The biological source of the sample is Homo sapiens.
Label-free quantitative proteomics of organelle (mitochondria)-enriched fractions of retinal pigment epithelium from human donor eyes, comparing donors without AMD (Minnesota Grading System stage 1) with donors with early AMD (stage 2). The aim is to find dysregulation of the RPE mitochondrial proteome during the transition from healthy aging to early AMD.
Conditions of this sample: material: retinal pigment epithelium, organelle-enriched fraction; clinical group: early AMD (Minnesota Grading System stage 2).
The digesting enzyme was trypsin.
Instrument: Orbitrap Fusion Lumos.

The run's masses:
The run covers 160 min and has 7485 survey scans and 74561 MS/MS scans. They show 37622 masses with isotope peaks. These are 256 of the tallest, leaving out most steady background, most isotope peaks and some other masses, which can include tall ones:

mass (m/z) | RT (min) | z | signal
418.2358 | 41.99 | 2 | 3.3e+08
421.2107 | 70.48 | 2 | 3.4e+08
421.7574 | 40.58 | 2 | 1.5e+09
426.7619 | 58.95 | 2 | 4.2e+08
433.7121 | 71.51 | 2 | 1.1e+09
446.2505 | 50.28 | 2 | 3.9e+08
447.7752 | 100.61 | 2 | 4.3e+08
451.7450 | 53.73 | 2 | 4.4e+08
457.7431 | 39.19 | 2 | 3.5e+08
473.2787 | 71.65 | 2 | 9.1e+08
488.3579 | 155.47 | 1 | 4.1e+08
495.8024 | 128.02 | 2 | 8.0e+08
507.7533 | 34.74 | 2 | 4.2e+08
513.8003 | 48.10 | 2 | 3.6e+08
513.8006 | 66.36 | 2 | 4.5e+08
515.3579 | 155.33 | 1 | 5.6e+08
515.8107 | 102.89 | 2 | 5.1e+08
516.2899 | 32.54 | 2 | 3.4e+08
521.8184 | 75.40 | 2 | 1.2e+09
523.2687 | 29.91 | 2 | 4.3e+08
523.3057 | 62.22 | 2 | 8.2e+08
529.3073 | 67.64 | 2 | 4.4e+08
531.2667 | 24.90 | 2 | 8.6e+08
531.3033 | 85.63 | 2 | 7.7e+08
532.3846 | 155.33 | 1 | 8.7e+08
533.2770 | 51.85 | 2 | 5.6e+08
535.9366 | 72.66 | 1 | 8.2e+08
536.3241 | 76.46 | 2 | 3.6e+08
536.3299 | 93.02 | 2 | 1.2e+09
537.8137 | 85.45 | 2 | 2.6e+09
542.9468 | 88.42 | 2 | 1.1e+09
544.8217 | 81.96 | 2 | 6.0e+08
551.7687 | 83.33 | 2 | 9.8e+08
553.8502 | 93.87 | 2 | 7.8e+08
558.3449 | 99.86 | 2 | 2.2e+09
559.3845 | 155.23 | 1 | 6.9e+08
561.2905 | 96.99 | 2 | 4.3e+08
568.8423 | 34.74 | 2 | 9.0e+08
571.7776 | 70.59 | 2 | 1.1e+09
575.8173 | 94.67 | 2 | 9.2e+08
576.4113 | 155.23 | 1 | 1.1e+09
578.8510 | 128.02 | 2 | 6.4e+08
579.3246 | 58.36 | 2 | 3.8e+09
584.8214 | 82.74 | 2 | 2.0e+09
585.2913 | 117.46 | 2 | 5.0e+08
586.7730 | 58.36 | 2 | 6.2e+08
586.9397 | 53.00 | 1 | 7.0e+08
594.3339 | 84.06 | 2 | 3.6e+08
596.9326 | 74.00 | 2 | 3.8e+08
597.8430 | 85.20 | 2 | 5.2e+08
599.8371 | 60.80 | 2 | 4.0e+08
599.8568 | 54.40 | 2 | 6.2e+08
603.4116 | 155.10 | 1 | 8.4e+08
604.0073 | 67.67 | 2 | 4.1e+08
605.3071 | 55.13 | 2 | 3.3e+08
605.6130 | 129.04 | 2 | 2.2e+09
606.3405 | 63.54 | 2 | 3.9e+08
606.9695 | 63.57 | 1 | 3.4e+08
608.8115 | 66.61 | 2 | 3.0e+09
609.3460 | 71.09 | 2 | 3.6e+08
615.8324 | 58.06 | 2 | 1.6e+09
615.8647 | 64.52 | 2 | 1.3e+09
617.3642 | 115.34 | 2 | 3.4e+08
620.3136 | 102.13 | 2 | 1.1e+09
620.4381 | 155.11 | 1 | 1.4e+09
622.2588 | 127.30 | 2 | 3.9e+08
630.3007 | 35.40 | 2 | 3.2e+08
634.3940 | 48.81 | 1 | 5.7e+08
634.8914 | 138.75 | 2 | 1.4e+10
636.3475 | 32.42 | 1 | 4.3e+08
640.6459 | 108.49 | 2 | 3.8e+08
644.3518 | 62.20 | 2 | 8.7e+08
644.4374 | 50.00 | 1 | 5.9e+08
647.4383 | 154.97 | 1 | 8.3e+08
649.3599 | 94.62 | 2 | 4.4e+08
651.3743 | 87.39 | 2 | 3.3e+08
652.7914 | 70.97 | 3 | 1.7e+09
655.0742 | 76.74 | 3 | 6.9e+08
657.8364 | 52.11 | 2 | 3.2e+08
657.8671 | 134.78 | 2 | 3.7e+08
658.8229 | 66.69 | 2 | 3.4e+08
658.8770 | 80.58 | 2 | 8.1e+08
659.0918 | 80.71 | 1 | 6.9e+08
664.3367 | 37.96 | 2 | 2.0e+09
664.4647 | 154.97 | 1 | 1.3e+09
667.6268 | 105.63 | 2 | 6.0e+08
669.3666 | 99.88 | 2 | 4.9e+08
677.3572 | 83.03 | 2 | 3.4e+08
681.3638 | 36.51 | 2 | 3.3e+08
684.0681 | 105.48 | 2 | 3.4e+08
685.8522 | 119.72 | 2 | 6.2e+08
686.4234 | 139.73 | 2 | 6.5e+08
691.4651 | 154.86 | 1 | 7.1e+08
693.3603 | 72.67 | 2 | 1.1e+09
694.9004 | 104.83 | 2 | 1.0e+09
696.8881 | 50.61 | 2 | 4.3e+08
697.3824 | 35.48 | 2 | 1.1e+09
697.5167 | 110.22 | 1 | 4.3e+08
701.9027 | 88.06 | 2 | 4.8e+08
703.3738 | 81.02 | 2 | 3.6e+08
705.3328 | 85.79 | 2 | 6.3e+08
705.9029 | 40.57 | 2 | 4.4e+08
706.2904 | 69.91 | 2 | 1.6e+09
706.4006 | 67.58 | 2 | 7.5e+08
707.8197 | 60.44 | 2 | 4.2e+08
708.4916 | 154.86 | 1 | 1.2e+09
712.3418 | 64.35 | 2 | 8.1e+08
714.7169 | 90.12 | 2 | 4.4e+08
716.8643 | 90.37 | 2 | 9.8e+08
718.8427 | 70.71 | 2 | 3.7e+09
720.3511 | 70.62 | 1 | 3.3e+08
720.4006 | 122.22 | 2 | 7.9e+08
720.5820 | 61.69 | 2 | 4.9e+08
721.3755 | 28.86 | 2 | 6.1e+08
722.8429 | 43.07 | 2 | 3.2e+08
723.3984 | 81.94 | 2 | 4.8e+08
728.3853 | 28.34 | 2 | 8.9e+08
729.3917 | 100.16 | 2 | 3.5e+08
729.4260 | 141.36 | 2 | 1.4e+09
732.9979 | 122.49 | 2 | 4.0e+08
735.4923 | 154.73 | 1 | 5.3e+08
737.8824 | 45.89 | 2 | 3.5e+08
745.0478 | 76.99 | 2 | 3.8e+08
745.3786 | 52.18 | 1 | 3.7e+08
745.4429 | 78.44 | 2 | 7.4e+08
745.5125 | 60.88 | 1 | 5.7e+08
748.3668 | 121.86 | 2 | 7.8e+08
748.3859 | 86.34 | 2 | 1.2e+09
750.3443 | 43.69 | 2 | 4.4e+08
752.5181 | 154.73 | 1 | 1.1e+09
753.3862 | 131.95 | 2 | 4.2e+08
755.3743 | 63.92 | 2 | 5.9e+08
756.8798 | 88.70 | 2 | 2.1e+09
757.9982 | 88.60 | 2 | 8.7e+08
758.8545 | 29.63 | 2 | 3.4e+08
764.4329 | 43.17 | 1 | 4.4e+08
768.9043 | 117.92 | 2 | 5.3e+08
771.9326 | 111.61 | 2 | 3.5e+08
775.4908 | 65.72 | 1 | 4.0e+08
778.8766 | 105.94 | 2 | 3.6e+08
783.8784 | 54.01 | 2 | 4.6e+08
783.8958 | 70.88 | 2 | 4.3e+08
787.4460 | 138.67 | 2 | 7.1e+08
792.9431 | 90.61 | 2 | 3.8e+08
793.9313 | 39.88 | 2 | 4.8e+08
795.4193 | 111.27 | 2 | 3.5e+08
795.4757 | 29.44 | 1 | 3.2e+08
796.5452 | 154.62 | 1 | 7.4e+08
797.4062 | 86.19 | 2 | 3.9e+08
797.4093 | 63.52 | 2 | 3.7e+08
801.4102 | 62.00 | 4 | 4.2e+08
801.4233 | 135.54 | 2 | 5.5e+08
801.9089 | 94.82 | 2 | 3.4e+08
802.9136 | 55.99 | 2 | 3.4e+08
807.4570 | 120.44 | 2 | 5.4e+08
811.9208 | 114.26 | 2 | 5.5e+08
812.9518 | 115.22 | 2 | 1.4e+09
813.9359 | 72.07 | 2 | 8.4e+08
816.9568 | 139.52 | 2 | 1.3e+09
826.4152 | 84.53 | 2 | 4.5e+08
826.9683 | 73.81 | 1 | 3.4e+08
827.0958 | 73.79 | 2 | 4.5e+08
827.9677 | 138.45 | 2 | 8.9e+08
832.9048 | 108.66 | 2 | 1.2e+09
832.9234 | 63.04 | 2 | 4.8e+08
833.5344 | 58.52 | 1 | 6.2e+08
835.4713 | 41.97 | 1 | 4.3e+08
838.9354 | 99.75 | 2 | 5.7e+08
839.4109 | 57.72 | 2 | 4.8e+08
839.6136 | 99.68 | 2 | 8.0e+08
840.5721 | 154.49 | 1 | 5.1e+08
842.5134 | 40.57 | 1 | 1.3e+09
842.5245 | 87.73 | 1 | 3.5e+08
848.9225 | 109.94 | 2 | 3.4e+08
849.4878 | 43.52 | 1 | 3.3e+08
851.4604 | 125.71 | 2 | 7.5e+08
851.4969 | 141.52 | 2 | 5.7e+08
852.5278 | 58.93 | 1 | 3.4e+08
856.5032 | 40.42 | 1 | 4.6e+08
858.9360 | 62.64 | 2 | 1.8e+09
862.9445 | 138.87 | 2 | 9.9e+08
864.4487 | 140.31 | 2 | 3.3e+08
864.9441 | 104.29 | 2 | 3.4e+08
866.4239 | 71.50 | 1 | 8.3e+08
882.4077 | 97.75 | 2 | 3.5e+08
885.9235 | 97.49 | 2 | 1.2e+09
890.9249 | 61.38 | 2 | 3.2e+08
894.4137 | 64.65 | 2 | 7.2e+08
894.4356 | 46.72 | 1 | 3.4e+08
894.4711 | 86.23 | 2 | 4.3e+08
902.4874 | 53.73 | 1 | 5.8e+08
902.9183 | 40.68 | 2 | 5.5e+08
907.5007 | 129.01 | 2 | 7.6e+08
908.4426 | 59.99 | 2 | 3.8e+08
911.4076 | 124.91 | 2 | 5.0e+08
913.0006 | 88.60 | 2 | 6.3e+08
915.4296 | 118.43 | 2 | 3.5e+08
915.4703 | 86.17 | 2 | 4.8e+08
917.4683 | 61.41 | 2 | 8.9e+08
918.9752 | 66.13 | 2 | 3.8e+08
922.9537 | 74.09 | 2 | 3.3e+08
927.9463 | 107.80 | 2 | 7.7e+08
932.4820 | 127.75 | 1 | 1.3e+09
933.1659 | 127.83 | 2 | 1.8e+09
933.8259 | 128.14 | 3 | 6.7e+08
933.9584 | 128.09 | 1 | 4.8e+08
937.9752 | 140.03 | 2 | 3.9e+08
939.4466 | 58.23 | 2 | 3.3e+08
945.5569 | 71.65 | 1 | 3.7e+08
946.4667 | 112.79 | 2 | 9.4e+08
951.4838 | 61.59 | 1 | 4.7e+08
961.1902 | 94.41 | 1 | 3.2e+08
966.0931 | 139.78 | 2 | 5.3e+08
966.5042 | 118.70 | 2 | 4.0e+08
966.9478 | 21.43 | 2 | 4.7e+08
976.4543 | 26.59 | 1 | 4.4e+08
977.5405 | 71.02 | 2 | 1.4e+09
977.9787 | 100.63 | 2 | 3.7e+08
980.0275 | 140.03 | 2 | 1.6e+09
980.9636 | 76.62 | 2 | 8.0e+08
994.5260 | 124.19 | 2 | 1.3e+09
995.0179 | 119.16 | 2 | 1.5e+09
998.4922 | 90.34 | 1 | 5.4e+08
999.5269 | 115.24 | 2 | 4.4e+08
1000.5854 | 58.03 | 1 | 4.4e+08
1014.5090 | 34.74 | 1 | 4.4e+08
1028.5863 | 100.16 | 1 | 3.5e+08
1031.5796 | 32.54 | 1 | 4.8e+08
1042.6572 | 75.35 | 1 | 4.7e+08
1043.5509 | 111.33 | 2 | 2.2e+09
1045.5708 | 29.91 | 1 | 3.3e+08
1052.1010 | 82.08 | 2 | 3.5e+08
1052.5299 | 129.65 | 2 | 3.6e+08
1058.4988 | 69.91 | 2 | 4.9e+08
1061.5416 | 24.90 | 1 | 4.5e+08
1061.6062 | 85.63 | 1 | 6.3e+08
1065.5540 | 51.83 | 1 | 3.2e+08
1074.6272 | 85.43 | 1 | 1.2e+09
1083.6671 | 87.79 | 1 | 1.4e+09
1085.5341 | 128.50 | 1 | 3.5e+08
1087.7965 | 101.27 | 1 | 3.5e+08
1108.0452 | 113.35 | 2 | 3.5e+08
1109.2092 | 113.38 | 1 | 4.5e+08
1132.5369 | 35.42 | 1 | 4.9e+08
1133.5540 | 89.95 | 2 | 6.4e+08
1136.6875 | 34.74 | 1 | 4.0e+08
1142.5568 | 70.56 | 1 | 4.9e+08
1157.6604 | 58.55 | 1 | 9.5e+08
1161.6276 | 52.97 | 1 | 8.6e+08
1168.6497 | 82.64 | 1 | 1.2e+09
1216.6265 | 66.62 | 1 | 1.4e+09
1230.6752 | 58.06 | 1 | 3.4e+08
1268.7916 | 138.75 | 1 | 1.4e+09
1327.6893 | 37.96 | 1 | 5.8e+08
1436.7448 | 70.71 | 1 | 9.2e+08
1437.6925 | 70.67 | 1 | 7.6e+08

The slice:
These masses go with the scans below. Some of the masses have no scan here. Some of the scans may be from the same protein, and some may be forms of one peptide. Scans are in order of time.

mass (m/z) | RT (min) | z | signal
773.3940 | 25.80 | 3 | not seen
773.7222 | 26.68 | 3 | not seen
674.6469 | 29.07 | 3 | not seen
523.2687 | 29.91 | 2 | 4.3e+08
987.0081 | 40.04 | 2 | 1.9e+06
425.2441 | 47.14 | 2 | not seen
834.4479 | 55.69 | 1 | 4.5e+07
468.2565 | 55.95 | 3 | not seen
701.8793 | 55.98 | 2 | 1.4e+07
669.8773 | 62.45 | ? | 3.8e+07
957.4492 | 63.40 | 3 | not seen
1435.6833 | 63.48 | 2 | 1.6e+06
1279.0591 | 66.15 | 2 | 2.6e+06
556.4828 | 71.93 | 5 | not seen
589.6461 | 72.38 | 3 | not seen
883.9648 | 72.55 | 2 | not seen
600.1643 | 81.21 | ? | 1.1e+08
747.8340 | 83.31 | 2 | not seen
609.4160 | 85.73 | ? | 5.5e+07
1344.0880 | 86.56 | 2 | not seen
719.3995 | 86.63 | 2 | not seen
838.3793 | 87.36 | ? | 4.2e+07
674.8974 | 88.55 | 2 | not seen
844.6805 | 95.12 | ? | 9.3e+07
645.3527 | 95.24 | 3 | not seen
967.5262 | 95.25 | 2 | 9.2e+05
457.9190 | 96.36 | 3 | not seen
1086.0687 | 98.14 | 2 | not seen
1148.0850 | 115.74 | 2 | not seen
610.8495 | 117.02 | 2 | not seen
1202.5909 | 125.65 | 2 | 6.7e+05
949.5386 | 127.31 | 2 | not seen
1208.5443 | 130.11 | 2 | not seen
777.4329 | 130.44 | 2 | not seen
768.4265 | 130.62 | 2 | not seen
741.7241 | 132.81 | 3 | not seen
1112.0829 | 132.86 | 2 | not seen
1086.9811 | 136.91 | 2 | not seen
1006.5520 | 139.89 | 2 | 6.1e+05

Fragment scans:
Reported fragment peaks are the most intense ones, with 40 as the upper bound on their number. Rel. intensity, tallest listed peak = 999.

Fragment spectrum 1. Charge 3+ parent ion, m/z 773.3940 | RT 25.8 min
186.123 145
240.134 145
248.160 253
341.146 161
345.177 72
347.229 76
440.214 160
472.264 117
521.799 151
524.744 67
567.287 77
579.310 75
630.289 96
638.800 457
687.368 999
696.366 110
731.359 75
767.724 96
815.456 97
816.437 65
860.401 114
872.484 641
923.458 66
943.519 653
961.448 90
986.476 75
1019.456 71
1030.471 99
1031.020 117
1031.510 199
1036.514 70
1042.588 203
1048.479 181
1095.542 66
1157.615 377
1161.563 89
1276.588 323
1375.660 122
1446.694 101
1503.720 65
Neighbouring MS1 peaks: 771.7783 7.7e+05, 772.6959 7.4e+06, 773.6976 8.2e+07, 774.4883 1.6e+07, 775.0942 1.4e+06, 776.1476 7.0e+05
Fragment ions:
y(2) +TK 248.16
y(3) +V 347.23
y(6) +PNE 687.37
y(7) +K 815.46
y(8) +G 872.48
y(9) +A 943.52
y(9)++ 472.26
y(10) +V 1042.59
y(10)++ 521.80
y(11) +D 1157.62
y(11)++ 579.31
y(17)++ 923.46
y(19)++ +SK 1031.02
y(20)++ +E 1095.54
b(3) +KES 345.18
b(6) +KEE 731.36
b(7) +E 860.40
b(8) +T 961.45
b(9) +S 1048.48
b(9)++ 524.74
b(10) +I 1161.56
b(11) +D 1276.59
b(11)++ 638.80
b(12) +V 1375.66
b(13) +A 1446.69
b(14) +G 1503.72
b(18)++ 986.48
b(2)-H2O 240.13
b(9)-H2O 1030.47
b(11)-NH3++ 630.29
precursor-NH3+++ 767.72
GK internal 186.12
PNE internal 341.15
PNEV internal 440.21
First choice: KESKEEETSIDVAGKPNEVTK (0.99)
Source protein: Monocarboxylate transporter 1 (SLC16A1, P53985)

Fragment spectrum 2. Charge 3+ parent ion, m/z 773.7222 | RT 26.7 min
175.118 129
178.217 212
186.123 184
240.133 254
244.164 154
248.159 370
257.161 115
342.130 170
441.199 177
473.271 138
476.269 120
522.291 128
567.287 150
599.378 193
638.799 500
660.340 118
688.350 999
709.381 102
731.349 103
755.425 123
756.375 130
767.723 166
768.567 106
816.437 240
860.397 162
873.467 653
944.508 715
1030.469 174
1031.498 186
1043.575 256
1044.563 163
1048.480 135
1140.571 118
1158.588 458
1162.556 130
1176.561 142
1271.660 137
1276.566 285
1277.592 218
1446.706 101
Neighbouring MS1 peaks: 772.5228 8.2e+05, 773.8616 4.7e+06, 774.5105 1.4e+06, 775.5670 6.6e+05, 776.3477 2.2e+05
Relative to scan 1, this peptide measures about 0.98 Da heavier. Shared peaks include that scan's b(6), b(7), b(9), b(11), b(11)++, b(13) and y(2). Shifted by that mass: that scan's y(6) to 688.35, y(7) to 816.44, y(8) to 873.47, y(9) to 944.51, y(10) to 1043.58.
Fragment ions:
y(2) +TK 248.16
y(4) +EV 476.27
y(6) +PN(deam) 688.35
y(7) +K 816.44
y(8) +G 873.47
y(9) +A 944.51
y(10) +V 1043.58
y(10)++ 522.29
y(11) +D 1158.59
y(12) +I 1271.66
y(19)++ 1031.50
b(4) 473.27
b(6) +EE 731.35
b(7) +E 860.40
b(9) +TS 1048.48
b(11) +ID 1276.57
b(11)++ 638.80
b(13) +VA 1446.71
y(11)-H2O 1140.57
b(2)-H2O 240.13
b(9)-H2O 1030.47
precursor-H2O+++ 767.72
GK internal 186.12
AGK internal 257.16
PN(deam)E internal 342.13
PN(deam)EV internal 441.20
First choice: KESKEEETSIDVAGKPN(deam)EVTK (0.98)
Source protein: Monocarboxylate transporter 1 (SLC16A1, P53985)

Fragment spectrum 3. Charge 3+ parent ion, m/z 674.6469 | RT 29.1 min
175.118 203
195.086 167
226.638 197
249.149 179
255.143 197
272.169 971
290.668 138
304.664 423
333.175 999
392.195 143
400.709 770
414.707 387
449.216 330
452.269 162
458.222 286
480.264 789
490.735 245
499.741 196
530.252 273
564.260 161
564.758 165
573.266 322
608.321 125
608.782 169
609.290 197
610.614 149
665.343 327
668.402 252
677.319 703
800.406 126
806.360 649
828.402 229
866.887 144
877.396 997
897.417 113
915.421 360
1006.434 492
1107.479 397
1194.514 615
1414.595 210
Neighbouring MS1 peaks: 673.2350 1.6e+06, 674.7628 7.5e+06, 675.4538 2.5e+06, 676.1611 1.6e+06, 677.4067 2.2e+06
Fragment ions:
y(1) +R 175.12
y(2) +P 272.17
y(4) +EE 530.25
y(5) +F 677.32
y(6) +E 806.36
y(7) +A 877.40
y(8) +E 1006.43
y(9) +T 1107.48
y(10) +S 1194.51
y(12) +GY 1414.60
b(4) 480.26
b(5) +Q 608.32
b(5)++ 304.66
b(6) +G 665.34
b(6)++ 333.18
b(7) +Y 828.40
b(7)++ 414.71
b(8)++ +S 458.22
b(10)++ +TE 573.27
b(11)++ +A 608.78
y(2)-NH3 255.14
b(8)-H2O 897.42
b(8)-H2O++ 449.22
b(9)-H2O++ 499.74
b(10)-H2O++ 564.26
a(4) 452.27
a(7) 800.41
b(10)-H2O++ 13C 564.76
First choice: RVSHQGYSTEAEFEEPR (0.99)
Source protein: Alpha-2-macroglobulin receptor-associated protein (LRPAP1, P30533)

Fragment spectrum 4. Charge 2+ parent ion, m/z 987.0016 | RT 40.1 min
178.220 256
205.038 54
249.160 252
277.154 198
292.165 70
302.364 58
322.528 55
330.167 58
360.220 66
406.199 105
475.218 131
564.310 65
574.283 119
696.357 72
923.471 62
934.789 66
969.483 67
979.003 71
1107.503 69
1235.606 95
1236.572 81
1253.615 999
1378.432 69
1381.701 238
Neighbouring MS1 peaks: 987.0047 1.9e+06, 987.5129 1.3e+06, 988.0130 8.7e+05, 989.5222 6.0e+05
Fragment ions:
y(5) 696.36
y(10) 1253.62
y(11) +K 1381.70
b(2) +YL 277.15
b(3) +E 406.20
y(10)-H2O 1235.61
y(10)-NH3 1236.57
b(4)-H2O 475.22
b(5)-H2O 574.28
a(2) 249.16
YK internal 292.17
LES internal 330.17
First choice: YLESVKPFANQEEYKK (0.90)
Source protein: Peroxisomal carnitine O-octanoyltransferase (CROT, Q9UKG9)

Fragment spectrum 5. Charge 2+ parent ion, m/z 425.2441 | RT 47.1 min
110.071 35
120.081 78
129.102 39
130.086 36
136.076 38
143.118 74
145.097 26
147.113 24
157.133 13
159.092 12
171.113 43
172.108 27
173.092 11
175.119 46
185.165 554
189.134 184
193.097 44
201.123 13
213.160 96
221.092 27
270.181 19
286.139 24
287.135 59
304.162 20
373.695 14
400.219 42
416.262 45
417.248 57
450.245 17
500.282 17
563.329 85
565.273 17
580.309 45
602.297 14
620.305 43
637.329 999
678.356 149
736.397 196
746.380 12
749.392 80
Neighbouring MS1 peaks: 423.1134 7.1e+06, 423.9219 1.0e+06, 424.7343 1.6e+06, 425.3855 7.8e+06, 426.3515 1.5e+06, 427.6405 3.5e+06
Fragment ions:
y(1) +R(me) 189.13
y(2) +D 304.16
y(3) +L 417.25
y(4) +Y 580.31
y(5) +G 637.33
y(6) +V 736.40
b(2) +LV 213.16
b(3) +G 270.18
y(1)-NH3 172.11
y(2)-NH3 287.14
y(3)-NH3 400.22
y(5)-NH3 620.31
a(2) 185.17
GY-CO internal 193.10
GY internal 221.09
imm. Y 136.08
First choice: LVGYLDR(me) (0.85)
Source protein: Prosaposin (PSAP, P07602)

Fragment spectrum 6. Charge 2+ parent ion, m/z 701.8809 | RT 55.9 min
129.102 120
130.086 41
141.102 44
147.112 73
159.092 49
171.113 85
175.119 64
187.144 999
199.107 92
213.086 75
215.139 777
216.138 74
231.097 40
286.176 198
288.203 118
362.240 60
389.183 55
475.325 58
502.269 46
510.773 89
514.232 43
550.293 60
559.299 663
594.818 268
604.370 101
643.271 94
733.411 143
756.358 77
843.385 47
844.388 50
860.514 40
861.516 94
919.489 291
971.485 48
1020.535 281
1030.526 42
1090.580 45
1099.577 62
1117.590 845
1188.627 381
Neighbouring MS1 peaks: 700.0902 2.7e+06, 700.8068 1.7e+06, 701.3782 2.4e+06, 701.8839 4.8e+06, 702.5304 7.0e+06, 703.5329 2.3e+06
Fragment ions:
y(1) +K 147.11
y(3) +SK 362.24
y(4) +L 475.33
y(5) +E 604.37
y(6) +E 733.41
y(7) +W 919.49
y(8) +T 1020.54
y(8)++ 510.77
y(9) +P 1117.59
y(9)++ 559.30
y(10) +A 1188.63
y(10)++ 594.82
b(2) +TL 215.14
b(3) +A 286.18
y(1)-H2O 129.10
y(1)-NH3 130.09
y(9)-H2O 1099.58
y(9)-H2O++ 550.29
a(2) 187.14
PT-CO internal 171.11
PT internal 199.11
PTWE internal 514.23
PTWEE internal 643.27
PTWEEL internal 756.36
imm. W 159.09
First choice: TLAPTWEELSKK (0.99)
Source protein: Thioredoxin domain-containing protein 5 (TXNDC5, Q8NBS9)

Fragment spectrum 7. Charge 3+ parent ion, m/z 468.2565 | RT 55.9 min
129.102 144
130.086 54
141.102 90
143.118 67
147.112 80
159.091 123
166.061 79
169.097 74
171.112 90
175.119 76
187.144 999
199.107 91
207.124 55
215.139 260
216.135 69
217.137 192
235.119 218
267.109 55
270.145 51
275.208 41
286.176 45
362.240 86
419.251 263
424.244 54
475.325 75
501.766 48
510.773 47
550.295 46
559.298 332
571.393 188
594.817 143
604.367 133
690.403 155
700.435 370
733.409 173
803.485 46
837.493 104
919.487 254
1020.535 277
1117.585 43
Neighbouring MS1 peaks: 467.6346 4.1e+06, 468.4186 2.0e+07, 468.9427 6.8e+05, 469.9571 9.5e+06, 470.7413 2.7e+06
Same neutral mass as scan 6, in a different charge state and at about the same time. The peaks in common include that scan's y(5), y(6), y(7), y(8), y(8)++, y(9), y(9)++ and y(10)++.
Fragment ions:
y(1) +K 147.11
y(2) +K 275.21
y(3) +S 362.24
y(4) +L 475.33
y(5) +E 604.37
y(6) +E 733.41
y(7) +W 919.49
y(8) +T 1020.54
y(8)++ 510.77
y(9) +P 1117.59
y(9)++ 559.30
y(10)++ +A 594.82
b(2) +TL 215.14
b(3) +A 286.18
y(1)-H2O 129.10
y(1)-NH3 130.09
y(8)-H2O++ 501.77
y(9)-H2O++ 550.30
a(2) 187.14
AP-CO internal 141.10
AP internal 169.10
PT-CO internal 171.11
PT internal 199.11
SK internal 216.14
APT internal 270.15
imm. W 159.09
First choice: TLAPTWEELSKK (0.99)
Source protein: Thioredoxin domain-containing protein 5 (TXNDC5, Q8NBS9)

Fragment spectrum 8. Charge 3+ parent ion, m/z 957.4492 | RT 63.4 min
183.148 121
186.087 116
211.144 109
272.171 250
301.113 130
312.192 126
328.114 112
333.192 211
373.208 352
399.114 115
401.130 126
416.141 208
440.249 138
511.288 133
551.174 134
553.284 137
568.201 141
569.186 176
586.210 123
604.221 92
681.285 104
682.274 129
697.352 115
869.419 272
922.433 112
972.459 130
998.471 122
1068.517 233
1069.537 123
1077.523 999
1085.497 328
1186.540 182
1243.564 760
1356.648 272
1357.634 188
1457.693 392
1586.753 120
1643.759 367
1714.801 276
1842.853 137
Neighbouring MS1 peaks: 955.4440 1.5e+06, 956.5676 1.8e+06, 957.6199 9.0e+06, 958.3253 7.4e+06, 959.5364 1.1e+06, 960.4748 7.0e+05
Fragment ions:
y(2) +PR 272.17
y(5) +GSH 553.28
y(9) 869.42
y(10) +E 998.47
y(12) +TS 1186.54
y(13) +G 1243.56
y(14) +L 1356.65
y(15) +T 1457.69
y(16) +E 1586.75
y(17) +G 1643.76
y(18) +A 1714.80
y(20) +GA 1842.85
y(21)++ +T 972.46
y(23)++ +PL 1077.52
b(2) +AN 186.09
b(3) +D 301.11
b(4) +D 416.14
b(6) +ST 604.22
b(11) 1085.50
y(23)-H2O++ 1068.52
b(4)-NH3 399.11
b(6)-H2O 586.21
IP-CO internal 183.15
IP internal 211.14
TIP internal 312.19
TLGT internal 373.21
PLTGA internal 440.25
PLTGAA internal 511.29
First choice: ANDDSTIPLTGAAGETLGTSEGTSAGSHPR (0.99)
Source protein: Sodium-dependent phosphate transporter 2 (SLC20A2, Q08357)

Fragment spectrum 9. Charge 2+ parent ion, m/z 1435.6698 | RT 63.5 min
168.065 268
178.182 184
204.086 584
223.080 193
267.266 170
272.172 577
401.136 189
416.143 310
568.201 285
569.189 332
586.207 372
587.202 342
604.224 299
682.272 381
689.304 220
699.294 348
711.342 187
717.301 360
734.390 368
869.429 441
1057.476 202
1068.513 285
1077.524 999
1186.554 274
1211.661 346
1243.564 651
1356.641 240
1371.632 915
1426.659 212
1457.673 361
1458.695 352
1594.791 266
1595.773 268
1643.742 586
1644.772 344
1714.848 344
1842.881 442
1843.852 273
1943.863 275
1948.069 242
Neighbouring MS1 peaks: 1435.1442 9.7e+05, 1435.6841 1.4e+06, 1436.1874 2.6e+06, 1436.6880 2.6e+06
Same neutral mass as scan 8, at another charge and at about the same time. Recurring here: scan 8's y(9), y(12), y(13), y(14), y(15), y(17), y(20) and y(23)++.
Fragment ions:
y(2) +PR 272.17
y(7) 711.34
y(9) +GT 869.43
y(12) +TSE 1186.55
y(13) +G 1243.56
y(14) +L 1356.64
y(15) +T 1457.67
y(17) +GE 1643.74
y(20) +GAA 1842.88
y(23)++ +PLT 1077.52
b(4) 416.14
b(6) +ST 604.22
b(7) +I 717.30
y(23)-H2O++ 1068.51
b(6)-H2O 586.21
b(6)-NH3 587.20
b(7)-H2O 699.29
precursor-H2O++ 1426.66
First choice: ANDDSTIPLTGAAGETLGTSEGTSAGSHPR (0.90)
Source protein: Sodium-dependent phosphate transporter 2 (SLC20A2, Q08357)

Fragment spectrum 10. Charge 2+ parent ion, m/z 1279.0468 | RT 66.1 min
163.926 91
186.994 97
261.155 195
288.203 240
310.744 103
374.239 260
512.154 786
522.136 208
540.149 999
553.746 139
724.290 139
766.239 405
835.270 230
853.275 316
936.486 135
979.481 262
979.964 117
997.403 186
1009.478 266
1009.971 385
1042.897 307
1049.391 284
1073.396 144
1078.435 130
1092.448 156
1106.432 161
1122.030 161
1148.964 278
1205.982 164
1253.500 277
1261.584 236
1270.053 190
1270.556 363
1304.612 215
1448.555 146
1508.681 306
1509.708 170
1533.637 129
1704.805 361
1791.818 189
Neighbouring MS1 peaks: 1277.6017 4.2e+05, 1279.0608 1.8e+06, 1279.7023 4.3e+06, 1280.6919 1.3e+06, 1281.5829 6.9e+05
Fragment ions:
y(2) +NK 261.16
y(3) +L 374.24
y(9) 979.48
y(12) +GHM 1304.61
y(14) +GF 1508.68
y(16) +PV 1704.81
y(17) +S 1791.82
y(19)++ +PE 1009.48
b(5) 540.15
b(7) +PE 766.24
b(8) +S 853.28
b(10) +PV 1049.39
b(11) +G 1106.43
b(12) +F 1253.50
b(14)++ +GH 724.29
b(20)++ 1042.90
b(21)++ +V 1092.45
b(22)++ +L 1148.96
b(23)++ +N 1205.98
b(5)-H2O 522.14
b(8)-H2O 835.27
a(5) 512.15
precursor-H2O++ 1270.05
precursor-NH3++ 1270.56
First choice: C(pyrocam)GDSHPESPVGFGHMSTTGC(cam)VLNK (0.70)
Source protein: Choline/ethanolaminephosphotransferase 1 (CEPT1, Q9Y6K0), if the peptide is right

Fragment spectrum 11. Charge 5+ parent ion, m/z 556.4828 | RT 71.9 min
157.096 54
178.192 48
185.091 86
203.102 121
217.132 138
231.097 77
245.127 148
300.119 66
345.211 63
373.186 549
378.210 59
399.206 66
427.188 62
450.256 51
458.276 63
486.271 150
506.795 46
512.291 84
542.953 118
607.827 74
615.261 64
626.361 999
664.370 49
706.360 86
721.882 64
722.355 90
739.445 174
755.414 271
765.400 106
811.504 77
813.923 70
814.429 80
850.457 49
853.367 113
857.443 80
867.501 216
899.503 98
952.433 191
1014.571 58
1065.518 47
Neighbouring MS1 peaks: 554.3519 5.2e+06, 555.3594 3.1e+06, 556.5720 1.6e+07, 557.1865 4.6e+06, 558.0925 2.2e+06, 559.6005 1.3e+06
Fragment ions: none made
First choice: unknown

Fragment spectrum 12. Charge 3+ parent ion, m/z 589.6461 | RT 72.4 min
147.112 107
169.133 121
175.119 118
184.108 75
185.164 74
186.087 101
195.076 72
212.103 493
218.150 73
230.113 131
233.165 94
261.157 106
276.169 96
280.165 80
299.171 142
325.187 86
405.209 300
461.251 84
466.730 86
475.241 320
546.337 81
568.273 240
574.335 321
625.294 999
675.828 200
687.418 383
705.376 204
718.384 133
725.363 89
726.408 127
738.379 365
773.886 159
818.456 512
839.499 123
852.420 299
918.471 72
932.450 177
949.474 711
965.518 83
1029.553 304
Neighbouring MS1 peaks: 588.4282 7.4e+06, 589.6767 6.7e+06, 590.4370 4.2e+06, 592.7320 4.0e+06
Fragment ions:
y(1) +K 147.11
y(2) +N 261.16
y(4) +GS 405.21
y(5) +Y 568.27
y(6) +G 625.29
y(7) +I 738.38
y(8) +N 852.42
y(9) +P 949.47
y(9)++ 475.24
b(2) +FK 276.17
b(4) +GQ 461.25
b(5) +I 574.34
b(6) +L 687.42
b(7) +M 818.46
b(9) +PN 1029.55
y(9)-NH3 932.45
y(9)-NH3++ 466.73
a(5) 546.34
PN-CO internal 184.11
GQ internal 186.09
PN internal 212.10
GQI internal 299.17
PNI internal 325.19
First choice: FKGQILMPNIGYGSNK (0.99)
Source protein: Large ribosomal subunit protein eL32 (RPL32, P62910)

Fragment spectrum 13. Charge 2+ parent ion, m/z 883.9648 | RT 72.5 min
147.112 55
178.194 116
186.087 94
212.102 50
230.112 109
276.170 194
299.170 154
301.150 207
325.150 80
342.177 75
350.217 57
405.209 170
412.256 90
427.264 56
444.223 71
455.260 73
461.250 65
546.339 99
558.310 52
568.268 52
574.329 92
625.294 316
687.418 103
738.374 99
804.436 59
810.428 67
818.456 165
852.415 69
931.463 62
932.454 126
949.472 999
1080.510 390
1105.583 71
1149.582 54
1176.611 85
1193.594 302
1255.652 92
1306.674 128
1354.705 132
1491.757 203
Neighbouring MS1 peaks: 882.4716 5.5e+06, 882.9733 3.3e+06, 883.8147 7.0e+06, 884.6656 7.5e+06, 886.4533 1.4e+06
The same neutral mass as scan 12, at another charge and at about the same time. The peaks in common include that scan's b(7), y(1), y(4), y(5), y(6), y(7), y(8) and y(9).
Fragment ions:
y(1) +K 147.11
y(4) +GSN 405.21
y(5) +Y 568.27
y(6) +G 625.29
y(7) +I 738.37
y(8) +N 852.42
y(9) +P 949.47
y(10) +M 1080.51
y(11) +L 1193.59
y(12) +I 1306.67
y(14) +GQ 1491.76
y(15)++ +K 810.43
b(2) +FK 276.17
b(4) +GQ 461.25
b(5) +I 574.33
b(6) +L 687.42
b(7) +M 818.46
y(9)-H2O 931.46
y(9)-NH3 932.45
b(4)-NH3 444.22
a(5) 546.34
GQ internal 186.09
PN internal 212.10
GQI internal 299.17
GQIL internal 412.26
KGQI internal 427.26
First choice: FKGQILMPNIGYGSNK (0.99)
Source protein: Large ribosomal subunit protein eL32 (RPL32, P62910)

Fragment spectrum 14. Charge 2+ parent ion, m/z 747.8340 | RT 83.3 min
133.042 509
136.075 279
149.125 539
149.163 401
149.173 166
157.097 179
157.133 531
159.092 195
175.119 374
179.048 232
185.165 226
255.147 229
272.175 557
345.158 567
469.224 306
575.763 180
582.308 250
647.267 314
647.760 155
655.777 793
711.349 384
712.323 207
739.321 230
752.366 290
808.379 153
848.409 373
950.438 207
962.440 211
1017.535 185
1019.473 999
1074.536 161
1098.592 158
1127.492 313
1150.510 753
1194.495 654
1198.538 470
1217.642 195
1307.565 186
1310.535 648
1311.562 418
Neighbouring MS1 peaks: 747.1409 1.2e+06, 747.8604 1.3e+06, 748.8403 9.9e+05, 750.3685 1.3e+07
Fragment ions:
y(1) +R 175.12
y(3) +YM 469.22
y(4) +L 582.31
y(5) +E 711.35
y(6) +H 848.41
y(7) +N 962.44
y(8) +G 1019.47
y(9) +M 1150.51
y(9)++ 575.76
y(10) +C(cam) 1310.54
y(10)++ 655.78
y(11)++ +L 712.32
b(3) +ALC(cam) 345.16
b(6) +MGN 647.27
a(2) 157.13
precursor-NH3++ 739.32
imm. C(cam) 133.04
imm. Y 136.08
First choice: ALC(cam)MGNHELYMR (0.99)
Source protein: Moesin (MSN, P26038) (or a close relative)

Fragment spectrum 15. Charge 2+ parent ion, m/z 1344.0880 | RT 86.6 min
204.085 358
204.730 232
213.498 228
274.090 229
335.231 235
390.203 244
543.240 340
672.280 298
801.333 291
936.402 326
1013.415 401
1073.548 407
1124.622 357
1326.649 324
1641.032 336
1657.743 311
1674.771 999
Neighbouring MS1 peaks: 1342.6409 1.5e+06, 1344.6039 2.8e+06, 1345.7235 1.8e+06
Fragment ions:
y(3) +QDK 390.20
y(14) 1674.77
b(5) 543.24
b(6) +E 672.28
b(7) +E 801.33
b(9) +PD 1013.42
y(14)-NH3 1657.74
b(17)-NH3++ 936.40
First choice: SPTEQEEPDPANLEVDHDFFQDK (0.60)
Source protein: FAD-dependent oxidoreductase domain-containing protein 1 (FOXRED1, Q96CU9), if the peptide is right

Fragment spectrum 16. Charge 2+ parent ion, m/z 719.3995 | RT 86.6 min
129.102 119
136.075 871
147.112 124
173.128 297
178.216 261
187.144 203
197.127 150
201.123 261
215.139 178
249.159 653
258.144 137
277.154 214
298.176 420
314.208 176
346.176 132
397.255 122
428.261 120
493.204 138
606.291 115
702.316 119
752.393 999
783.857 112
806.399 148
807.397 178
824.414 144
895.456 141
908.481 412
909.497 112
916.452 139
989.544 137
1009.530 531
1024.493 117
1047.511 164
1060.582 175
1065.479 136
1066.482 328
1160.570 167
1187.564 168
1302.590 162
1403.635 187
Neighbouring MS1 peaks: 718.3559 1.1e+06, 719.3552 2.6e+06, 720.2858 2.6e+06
Fragment ions:
y(1) +K 147.11
y(3) +HI 397.26
y(6) +PEE 752.39
y(8) +GV 908.48
y(9) +T 1009.53
b(2) +IT 215.14
y(1)-H2O 129.10
b(2)-H2O 197.13
b(3)-H2O 298.18
a(2) 187.14
TGV internal 258.14
PEEH internal 493.20
PEEHI internal 606.29
First choice: ITTLTGVPEEHIK (0.99)
Source protein: NADH dehydrogenase [ubiquinone] iron-sulfur protein 4, mitochondrial (NDUFS4, O43181)

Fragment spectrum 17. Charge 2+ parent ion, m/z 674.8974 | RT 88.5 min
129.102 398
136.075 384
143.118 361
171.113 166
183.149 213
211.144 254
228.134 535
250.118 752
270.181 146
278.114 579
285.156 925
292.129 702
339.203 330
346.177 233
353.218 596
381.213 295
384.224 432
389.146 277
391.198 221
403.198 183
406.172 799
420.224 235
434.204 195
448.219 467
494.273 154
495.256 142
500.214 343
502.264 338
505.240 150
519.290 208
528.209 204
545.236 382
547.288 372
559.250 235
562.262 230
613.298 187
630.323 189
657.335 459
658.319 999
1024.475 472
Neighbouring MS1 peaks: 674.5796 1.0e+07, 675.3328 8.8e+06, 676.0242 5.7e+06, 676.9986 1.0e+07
Fragment ions:
imm. Y 136.08
First choice: KYLEKPITMLL (0.60)
Source protein: Dihydrolipoyllysine-residue acetyltransferase component of pyruvate dehydrogenase complex, mitochondrial (DLAT, P10515), if the peptide is right

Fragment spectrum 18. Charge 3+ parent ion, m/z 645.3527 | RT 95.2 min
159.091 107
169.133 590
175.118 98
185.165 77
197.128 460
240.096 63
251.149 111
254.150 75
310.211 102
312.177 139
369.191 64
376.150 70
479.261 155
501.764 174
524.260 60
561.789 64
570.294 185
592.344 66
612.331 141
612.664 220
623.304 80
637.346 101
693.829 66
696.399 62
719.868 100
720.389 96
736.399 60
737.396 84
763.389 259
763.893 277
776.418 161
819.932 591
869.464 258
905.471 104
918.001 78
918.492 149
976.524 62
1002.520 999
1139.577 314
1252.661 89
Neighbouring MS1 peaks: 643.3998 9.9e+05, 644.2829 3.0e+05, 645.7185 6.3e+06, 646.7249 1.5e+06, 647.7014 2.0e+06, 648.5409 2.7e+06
Fragment ions:
y(1) +R 175.12
y(7) 776.42
y(8) +E 905.47
y(9) +P 1002.52
y(9)++ 501.76
y(10) +H 1139.58
y(10)++ 570.29
y(11) +I 1252.66
y(12)++ +W 719.87
y(13)++ +S 763.39
y(14)++ +L 819.93
y(15)++ +V 869.46
y(16)++ +P 918.00
y(16)+++ 612.33
b(2) +VP 197.13
a(2) 169.13
IH internal 251.15
PVL internal 310.21
SWIH internal 524.26
imm. W 159.09
y(16)+++ 13C 612.66
y(13)++ 13C 763.89
First choice: VPVLSWIHPESQATITR (0.99)
Source protein: Phosphatidylinositol-3-phosphate phosphatase MTMR1 (MTMR1, Q13613)

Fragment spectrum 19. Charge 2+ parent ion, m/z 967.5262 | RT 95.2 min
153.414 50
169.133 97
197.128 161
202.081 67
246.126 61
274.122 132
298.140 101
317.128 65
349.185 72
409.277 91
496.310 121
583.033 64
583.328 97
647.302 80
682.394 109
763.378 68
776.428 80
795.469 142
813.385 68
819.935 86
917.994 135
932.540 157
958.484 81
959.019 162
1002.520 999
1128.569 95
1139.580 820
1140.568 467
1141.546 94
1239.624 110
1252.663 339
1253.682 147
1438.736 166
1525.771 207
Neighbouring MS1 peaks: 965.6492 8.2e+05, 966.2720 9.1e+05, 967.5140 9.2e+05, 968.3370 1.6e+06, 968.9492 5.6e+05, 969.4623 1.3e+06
The same neutral mass as scan 18, at another charge and at about the same time. Recurring here: scan 18's b(2), y(7), y(9), y(10), y(11), y(13)++, y(14)++ and y(16)++.
Fragment ions:
y(7) 776.43
y(9) +PE 1002.52
y(10) +H 1139.58
y(11) +I 1252.66
y(12) +W 1438.74
y(13) +S 1525.77
y(13)++ 763.38
y(14)++ +L 819.94
y(16)++ +PV 917.99
b(2) +VP 197.13
b(4) +VL 409.28
b(5) +S 496.31
b(6) +W 682.39
b(7) +I 795.47
b(8) +H 932.54
a(2) 169.13
precursor-NH3++ 959.02
First choice: VPVLSWIHPESQATITR (0.99)
Source protein: Phosphatidylinositol-3-phosphate phosphatase MTMR1 (MTMR1, Q13613)

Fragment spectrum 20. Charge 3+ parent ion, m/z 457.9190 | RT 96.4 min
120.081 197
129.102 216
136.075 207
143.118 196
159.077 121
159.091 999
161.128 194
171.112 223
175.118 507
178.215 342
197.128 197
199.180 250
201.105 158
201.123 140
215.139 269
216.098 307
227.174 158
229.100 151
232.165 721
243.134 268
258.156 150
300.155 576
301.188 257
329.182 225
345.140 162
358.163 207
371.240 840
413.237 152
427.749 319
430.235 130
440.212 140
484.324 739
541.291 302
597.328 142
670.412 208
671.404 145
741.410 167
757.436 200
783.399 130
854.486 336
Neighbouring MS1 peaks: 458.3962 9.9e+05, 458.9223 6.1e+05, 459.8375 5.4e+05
Fragment ions: none made
First choice: unknown

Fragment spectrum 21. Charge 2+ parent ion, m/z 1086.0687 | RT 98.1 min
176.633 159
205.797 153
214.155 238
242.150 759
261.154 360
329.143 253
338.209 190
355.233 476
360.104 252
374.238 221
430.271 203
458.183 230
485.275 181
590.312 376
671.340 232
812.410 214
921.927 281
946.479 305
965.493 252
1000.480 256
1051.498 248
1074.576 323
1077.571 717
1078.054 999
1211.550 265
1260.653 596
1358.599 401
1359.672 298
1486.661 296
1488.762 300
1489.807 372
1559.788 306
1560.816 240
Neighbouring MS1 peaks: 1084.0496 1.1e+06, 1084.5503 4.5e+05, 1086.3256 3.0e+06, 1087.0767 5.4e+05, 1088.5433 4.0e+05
Fragment ions:
y(2) +NK 261.15
y(3) +L 374.24
y(5) +SE 590.31
y(8) +EQV 946.48
y(9) +K 1074.58
y(10) +W 1260.65
y(12) +EV 1488.76
y(13) +A 1559.79
y(16)++ +LQE 965.49
b(2) +QL 242.15
b(3) +L 355.23
b(7) 812.41
y(4)-H2O 485.28
b(3)-NH3 338.21
a(2) 214.16
QEA internal 329.14
QEAE internal 458.18
First choice: QLLQEAEVWKEQVSELNK (0.99)
Source protein: Melanoma inhibitory activity protein 2 (MIA2, Q96PC5) (or a close relative)

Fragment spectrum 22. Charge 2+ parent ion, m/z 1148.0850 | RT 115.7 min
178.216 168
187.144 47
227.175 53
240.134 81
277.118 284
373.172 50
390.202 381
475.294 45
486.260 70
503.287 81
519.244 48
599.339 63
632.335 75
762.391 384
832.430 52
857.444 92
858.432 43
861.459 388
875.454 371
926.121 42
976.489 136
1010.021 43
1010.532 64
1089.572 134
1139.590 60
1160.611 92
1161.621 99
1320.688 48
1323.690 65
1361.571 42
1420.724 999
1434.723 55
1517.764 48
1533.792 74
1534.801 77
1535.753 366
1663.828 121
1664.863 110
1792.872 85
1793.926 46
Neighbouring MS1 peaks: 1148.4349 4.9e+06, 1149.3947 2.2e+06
Fragment ions:
y(7) 762.39
y(8) +V 861.46
y(9) +D 976.49
y(10) +L 1089.57
y(11) +A 1160.61
y(12) +Y 1323.69
y(13) +P 1420.72
y(14) +D 1535.75
y(15) +K 1663.83
y(15)++ 832.43
y(16) +E 1792.87
y(18)++ +LL 1010.02
b(2) +FE 277.12
b(3) +L 390.20
b(4) +L 503.29
b(5) +E 632.34
b(7) +KD 875.45
b(12) 1434.72
b(13) +V 1533.79
y(14)-H2O 1517.76
b(7)-H2O 857.44
b(7)-NH3 858.43
a(4) 475.29
precursor-NH3++ 1139.59
LL internal 227.18
EKD internal 373.17
LEKD internal 486.26
y(11) 13C 1161.62
b(13) 13C 1534.80
First choice: FELLEKDPYALDVPNTAFGR (0.99)
Source protein: Melanoma inhibitory activity protein 2 (MIA2, Q96PC5)

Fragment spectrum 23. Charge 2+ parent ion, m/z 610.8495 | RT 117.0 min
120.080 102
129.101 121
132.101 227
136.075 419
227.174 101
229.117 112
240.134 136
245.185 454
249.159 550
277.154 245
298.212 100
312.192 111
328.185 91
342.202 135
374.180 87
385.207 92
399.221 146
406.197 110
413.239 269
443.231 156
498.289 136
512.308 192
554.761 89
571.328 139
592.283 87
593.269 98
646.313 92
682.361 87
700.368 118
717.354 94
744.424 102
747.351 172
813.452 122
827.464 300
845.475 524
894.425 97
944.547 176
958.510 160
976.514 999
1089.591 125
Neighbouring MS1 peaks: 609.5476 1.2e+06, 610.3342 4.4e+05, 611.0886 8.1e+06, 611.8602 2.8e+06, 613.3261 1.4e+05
Fragment ions:
y(1) +L 132.10
y(2) +L 245.19
y(8) 944.55
b(2) +YL 277.15
b(3) +E 406.20
b(6) +KPI 744.42
b(7) +T 845.48
b(8) +M 976.51
b(9) +L 1089.59
y(2)-H2O 227.17
b(7)-H2O 827.46
b(8)-H2O 958.51
a(2) 249.16
PIT internal 312.19
PITM internal 443.23
imm. Y 136.08
First choice: YLEKPITMLL (0.99)
Source protein: Dihydrolipoyllysine-residue acetyltransferase component of pyruvate dehydrogenase complex, mitochondrial (DLAT, P10515)

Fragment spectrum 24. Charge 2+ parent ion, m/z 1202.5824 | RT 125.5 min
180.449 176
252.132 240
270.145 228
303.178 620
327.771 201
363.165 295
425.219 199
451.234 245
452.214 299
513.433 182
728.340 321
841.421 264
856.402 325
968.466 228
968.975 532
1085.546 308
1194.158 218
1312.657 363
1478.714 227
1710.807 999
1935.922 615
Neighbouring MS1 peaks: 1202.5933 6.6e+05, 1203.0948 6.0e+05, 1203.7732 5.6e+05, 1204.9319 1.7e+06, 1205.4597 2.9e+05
Fragment ions:
y(2) +QR 303.18
y(5) +FYD 728.34
y(6) +I 841.42
y(8) +ML 1085.55
y(10) +QV 1312.66
y(14) 1710.81
y(17) +PGA 1935.92
y(17)++ 968.47
b(5)-H2O 451.23
b(5)-NH3 452.21
APT-H2O internal 252.13
APT internal 270.15
First choice: QAPTAPGAPGEDQVMLIFYDQR (0.90)
Source protein: Phosphatidylinositol N-acetylglucosaminyltransferase subunit Q (PIGQ, Q9BRB3)

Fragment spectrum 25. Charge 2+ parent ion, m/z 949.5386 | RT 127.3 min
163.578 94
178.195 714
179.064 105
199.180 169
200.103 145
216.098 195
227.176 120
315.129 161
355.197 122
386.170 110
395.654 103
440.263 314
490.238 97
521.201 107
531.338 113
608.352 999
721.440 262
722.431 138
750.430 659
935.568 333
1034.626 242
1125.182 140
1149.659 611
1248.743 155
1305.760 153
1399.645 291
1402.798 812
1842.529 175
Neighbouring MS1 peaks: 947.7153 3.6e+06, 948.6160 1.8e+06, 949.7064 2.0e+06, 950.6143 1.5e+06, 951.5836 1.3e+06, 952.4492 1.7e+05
Fragment ions:
y(4) 440.26
y(6) +PA 608.35
y(7) +L 721.44
y(9) +TL 935.57
y(10) +V 1034.63
y(11) +D 1149.66
y(12) +V 1248.74
y(13) +G 1305.76
y(14) +P 1402.80
y(15)++ +P 750.43
b(2) +LL 227.18
a(2) 199.18
First choice: LLDGPPGVDVTLLPAPPAR (0.99)
Source protein: Transforming acidic coiled-coil-containing protein 2 (TACC2, O95359)

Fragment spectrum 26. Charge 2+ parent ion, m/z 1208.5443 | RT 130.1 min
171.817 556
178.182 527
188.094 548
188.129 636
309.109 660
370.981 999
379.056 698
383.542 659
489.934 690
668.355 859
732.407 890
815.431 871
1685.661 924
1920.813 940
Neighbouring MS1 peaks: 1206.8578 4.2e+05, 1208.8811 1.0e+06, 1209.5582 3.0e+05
Fragment ions:
y(6) 668.36
y(7) +F 815.43
y(16) 1920.81
b(7) 732.41
First choice: EGPLVHVAC(cam)C(cam)C(cam)GNFFSSLFSK (0.60)
Source protein: H(+)/Cl(-) exchange transporter 4 (CLCN4, P51793), if the peptide is right

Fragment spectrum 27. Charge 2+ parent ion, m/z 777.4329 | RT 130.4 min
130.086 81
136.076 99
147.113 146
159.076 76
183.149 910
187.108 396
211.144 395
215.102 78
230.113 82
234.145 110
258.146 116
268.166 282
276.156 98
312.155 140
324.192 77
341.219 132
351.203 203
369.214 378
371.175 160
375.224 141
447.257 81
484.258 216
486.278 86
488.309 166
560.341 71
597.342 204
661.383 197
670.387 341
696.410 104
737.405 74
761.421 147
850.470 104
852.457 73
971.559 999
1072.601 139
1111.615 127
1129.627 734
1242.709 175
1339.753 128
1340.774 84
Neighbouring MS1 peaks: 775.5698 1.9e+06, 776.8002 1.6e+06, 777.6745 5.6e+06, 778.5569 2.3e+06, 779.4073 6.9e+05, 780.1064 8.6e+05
Fragment ions:
y(1) +K 147.11
y(2) +E 276.16
y(3) +V 375.22
y(4) +I 488.31
y(6) +C(cam)I 761.42
y(8) +PL 971.56
y(8)++ 486.28
y(9) +T 1072.60
y(10) +G 1129.63
y(11) +L 1242.71
y(12) +P 1339.75
y(12)++ 670.39
b(2) +DV 215.10
b(3) +P 312.16
y(1)-NH3 130.09
y(2)-H2O 258.15
y(10)-H2O 1111.62
y(12)-H2O++ 661.38
a(2) 187.11
GT internal 159.08
PL-CO internal 183.15
PL internal 211.14
PLG internal 268.17
PLGT internal 369.21
PLC(cam) internal 371.18
PLC(cam)I internal 484.26
PLC(cam)II internal 597.34
PLC(cam)IIV internal 696.41
First choice: DVPLGTPLC(cam)IIVEK (0.99)
Source protein: Dihydrolipoyllysine-residue acetyltransferase component of pyruvate dehydrogenase complex, mitochondrial (DLAT, P10515)

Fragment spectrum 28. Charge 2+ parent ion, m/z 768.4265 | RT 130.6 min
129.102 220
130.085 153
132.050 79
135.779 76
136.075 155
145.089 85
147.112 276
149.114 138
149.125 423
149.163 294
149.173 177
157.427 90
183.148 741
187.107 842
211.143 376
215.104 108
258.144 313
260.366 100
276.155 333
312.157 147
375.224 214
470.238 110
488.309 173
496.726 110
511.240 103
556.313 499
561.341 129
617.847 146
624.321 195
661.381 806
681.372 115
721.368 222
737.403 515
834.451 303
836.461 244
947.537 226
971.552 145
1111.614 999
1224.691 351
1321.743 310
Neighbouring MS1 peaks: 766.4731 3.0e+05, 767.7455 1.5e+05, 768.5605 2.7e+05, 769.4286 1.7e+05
Against scan 27, the neutral mass is about 18.01 Da lighter. Shared peaks include that scan's b(2), b(3), y(1), y(2), y(3), y(4) and y(8). Shifted by that mass, divided by the ion's charge: that scan's y(10) to 1111.61, y(11) to 1224.69, y(12) to 1321.74, y(12)++ to 661.38.
Fragment ions:
y(1) +K 147.11
y(2) +E 276.16
y(3) +V 375.22
y(4) +I 488.31
y(8) 971.55
y(10) +GT(-h2o) 1111.61
y(10)++ 556.31
y(11) +L 1224.69
y(12) +P 1321.74
y(12)++ 661.38
b(2) +DV 215.10
b(3) +P 312.16
y(1)-H2O 129.10
y(1)-NH3 130.09
y(2)-H2O 258.14
a(2) 187.11
PL-CO internal 183.15
PL internal 211.14
PLGT(-h2o)PL internal 561.34
First choice: DVPLGT(-h2o)PLC(cam)IIVEK (0.85)
Source protein: Dihydrolipoyllysine-residue acetyltransferase component of pyruvate dehydrogenase complex, mitochondrial (DLAT, P10515)

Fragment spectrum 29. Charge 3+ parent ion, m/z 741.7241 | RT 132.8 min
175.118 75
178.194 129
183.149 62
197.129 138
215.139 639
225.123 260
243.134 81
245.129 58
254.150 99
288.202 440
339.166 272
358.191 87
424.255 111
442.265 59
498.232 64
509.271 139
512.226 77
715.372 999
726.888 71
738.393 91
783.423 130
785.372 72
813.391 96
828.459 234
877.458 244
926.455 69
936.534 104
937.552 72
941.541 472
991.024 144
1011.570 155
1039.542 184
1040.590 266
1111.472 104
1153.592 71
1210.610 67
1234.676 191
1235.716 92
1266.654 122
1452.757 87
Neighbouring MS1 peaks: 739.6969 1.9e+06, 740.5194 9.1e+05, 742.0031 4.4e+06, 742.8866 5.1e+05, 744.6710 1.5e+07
Fragment ions:
y(1) +R 175.12
y(2) +L 288.20
y(6) 715.37
y(6)++ 358.19
y(7) +I 828.46
y(8) +L 941.54
y(9) +V 1040.59
y(11) +GH 1234.68
y(13) +SM 1452.76
y(13)++ 726.89
y(14)++ +L 783.42
y(16)++ +GM 877.46
y(19)++ +GGL 991.02
b(2) +EL 243.13
b(2)-H2O 225.12
b(4)-H2O 339.17
b(6)-H2O 509.27
a(2) 215.14
First choice: ELGGLGMLSMGHVLIPQSDLR (0.99)
Source protein: Pre-mRNA-processing-splicing factor 8 (PRPF8, Q6P2Q9)

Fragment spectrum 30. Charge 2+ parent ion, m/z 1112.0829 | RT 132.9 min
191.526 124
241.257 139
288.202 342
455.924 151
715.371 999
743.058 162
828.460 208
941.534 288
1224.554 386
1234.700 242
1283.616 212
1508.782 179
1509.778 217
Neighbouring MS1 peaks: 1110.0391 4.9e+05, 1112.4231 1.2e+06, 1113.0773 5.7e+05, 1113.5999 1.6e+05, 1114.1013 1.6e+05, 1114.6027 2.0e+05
Same neutral mass as scan 29, at another charge and at about the same time. The peaks in common include scan 29's y(2), y(6), y(7), y(8) and y(11).
Fragment ions:
y(2) +LR 288.20
y(6) 715.37
y(7) +I 828.46
y(8) +L 941.53
y(11) +GHV 1234.70
b(15) 1508.78
b(15) 13C 1509.78
First choice: ELGGLGMLSMGHVLIPQSDLR (0.90)
Source protein: Pre-mRNA-processing-splicing factor 8 (PRPF8, Q6P2Q9)

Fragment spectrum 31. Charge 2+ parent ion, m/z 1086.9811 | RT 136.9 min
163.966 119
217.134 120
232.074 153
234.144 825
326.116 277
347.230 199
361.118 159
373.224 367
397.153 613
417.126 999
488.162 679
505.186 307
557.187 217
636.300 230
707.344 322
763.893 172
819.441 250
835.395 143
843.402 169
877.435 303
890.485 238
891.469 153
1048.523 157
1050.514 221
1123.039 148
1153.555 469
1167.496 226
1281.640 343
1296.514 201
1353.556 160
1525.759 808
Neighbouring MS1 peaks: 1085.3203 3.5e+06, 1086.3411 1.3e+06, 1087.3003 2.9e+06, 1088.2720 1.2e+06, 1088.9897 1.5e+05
Fragment ions:
y(2) +SK 234.14
y(3) +I 347.23
y(5) +C(cam)E 636.30
y(6) +A 707.34
y(8) +GI 877.44
y(10) +FE 1153.56
y(11) +K 1281.64
y(13) +PF 1525.76
y(14)++ +C(cam) 843.40
b(3) +C(pyrocam)LC(cam) 417.13
b(4) +A 488.16
b(9) 1167.50
b(10) +E 1296.51
b(11) +G 1353.56
C(cam)A internal 232.07
AC(cam)E internal 361.12
PFK internal 373.22
LC(cam)AC(cam) internal 505.19
First choice: C(pyrocam)LC(cam)AC(cam)PFKFEGIAC(cam)EISK (0.75)
Source protein: Complement component C9 (C9, P02748), if the peptide is right

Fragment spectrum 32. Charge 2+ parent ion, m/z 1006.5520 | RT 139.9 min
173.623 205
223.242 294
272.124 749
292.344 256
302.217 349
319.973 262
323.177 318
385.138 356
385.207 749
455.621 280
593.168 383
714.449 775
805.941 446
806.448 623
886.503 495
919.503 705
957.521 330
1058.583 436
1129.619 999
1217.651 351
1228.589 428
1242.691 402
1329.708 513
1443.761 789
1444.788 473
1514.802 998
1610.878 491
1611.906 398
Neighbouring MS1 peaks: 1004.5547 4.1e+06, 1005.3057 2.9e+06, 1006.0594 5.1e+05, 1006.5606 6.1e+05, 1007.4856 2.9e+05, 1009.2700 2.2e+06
Fragment ions:
y(2) +LR(me) 302.22
y(6) 714.45
y(8) +GD 886.50
y(9) +A 957.52
y(10) +T 1058.58
y(11) +A 1129.62
y(12) +L 1242.69
y(14) +NS 1443.76
y(15) +A 1514.80
b(3) +AAE 272.12
b(4) +L 385.21
y(16)-NH3 1610.88
y(16)-NH3++ 805.94
y(16)-NH3++ 13C 806.45
First choice: AAELIANSLATAGDGLIELR(me) (0.75); AAELIANSLATAGDGLIE(me)LR (0.15)
Source protein: Prohibitin 1 (PHB1, P35232)

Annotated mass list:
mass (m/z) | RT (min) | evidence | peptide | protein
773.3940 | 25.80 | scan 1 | KESKEEETSIDVAGKPNEVTK | SLC16A1
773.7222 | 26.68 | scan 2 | KESKEEETSIDVAGKPN(deam)EVTK | SLC16A1
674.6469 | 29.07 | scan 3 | RVSHQGYSTEAEFEEPR | LRPAP1
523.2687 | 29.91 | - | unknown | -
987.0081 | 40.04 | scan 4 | YLESVKPFANQEEYKK | CROT
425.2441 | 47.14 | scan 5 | LVGYLDR(me) | PSAP
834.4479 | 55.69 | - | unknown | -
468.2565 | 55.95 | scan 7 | TLAPTWEELSKK | TXNDC5
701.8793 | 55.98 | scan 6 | TLAPTWEELSKK | TXNDC5
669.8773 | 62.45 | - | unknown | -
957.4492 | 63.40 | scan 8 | ANDDSTIPLTGAAGETLGTSEGTSAGSHPR | SLC20A2
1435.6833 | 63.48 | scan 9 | ANDDSTIPLTGAAGETLGTSEGTSAGSHPR | SLC20A2
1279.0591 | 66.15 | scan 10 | C(pyrocam)GDSHPESPVGFGHMSTTGC(cam)VLNK (uncertain) | CEPT1, if the peptide is right
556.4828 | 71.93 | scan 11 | unknown | -
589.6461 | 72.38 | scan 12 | FKGQILMPNIGYGSNK | RPL32
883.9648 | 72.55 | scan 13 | FKGQILMPNIGYGSNK | RPL32
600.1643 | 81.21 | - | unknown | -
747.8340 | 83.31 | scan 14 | ALC(cam)MGNHELYMR | MSN (or a close relative)
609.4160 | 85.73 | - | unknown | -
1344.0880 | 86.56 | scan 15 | SPTEQEEPDPANLEVDHDFFQDK (uncertain) | FOXRED1, if the peptide is right
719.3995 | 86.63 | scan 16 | ITTLTGVPEEHIK | NDUFS4
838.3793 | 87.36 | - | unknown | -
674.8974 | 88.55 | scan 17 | KYLEKPITMLL (uncertain) | DLAT, if the peptide is right
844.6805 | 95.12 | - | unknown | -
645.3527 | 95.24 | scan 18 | VPVLSWIHPESQATITR | MTMR1
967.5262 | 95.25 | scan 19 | VPVLSWIHPESQATITR | MTMR1
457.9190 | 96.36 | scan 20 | unknown | -
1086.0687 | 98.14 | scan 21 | QLLQEAEVWKEQVSELNK | MIA2 (or a close relative)
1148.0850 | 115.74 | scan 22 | FELLEKDPYALDVPNTAFGR | MIA2
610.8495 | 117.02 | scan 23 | YLEKPITMLL | DLAT
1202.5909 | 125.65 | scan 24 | QAPTAPGAPGEDQVMLIFYDQR | PIGQ
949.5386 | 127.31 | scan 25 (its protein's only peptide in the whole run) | LLDGPPGVDVTLLPAPPAR | TACC2 (rests on one peptide)
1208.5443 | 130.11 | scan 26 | EGPLVHVAC(cam)C(cam)C(cam)GNFFSSLFSK (uncertain) | CLCN4, if the peptide is right
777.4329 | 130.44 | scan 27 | DVPLGTPLC(cam)IIVEK | DLAT
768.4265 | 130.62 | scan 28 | DVPLGT(-h2o)PLC(cam)IIVEK | DLAT
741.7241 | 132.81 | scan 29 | ELGGLGMLSMGHVLIPQSDLR | PRPF8
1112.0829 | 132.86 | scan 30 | ELGGLGMLSMGHVLIPQSDLR | PRPF8
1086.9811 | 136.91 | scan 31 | C(pyrocam)LC(cam)AC(cam)PFKFEGIAC(cam)EISK (uncertain) | C9, if the peptide is right
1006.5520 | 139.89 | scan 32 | AAELIANSLATAGDGLIELR(me) (site uncertain) | PHB1

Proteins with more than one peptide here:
- Scans 21 and 22: 2 peptides of Melanoma inhibitory activity protein 2 (MIA2, Q96PC5). These scans cover residues 832-849 and 1103-1122 of its 1412 residues. 1 of the peptides could also come from a close relative.
- Scans 23, 27 and 28: 2 peptides of Dihydrolipoyllysine-residue acetyltransferase component of pyruvate dehydrogenase complex, mitochondrial (DLAT, P10515). These scans cover residues 283-296 and 638-647 of its 647 residues. Scan 17 may belong here too.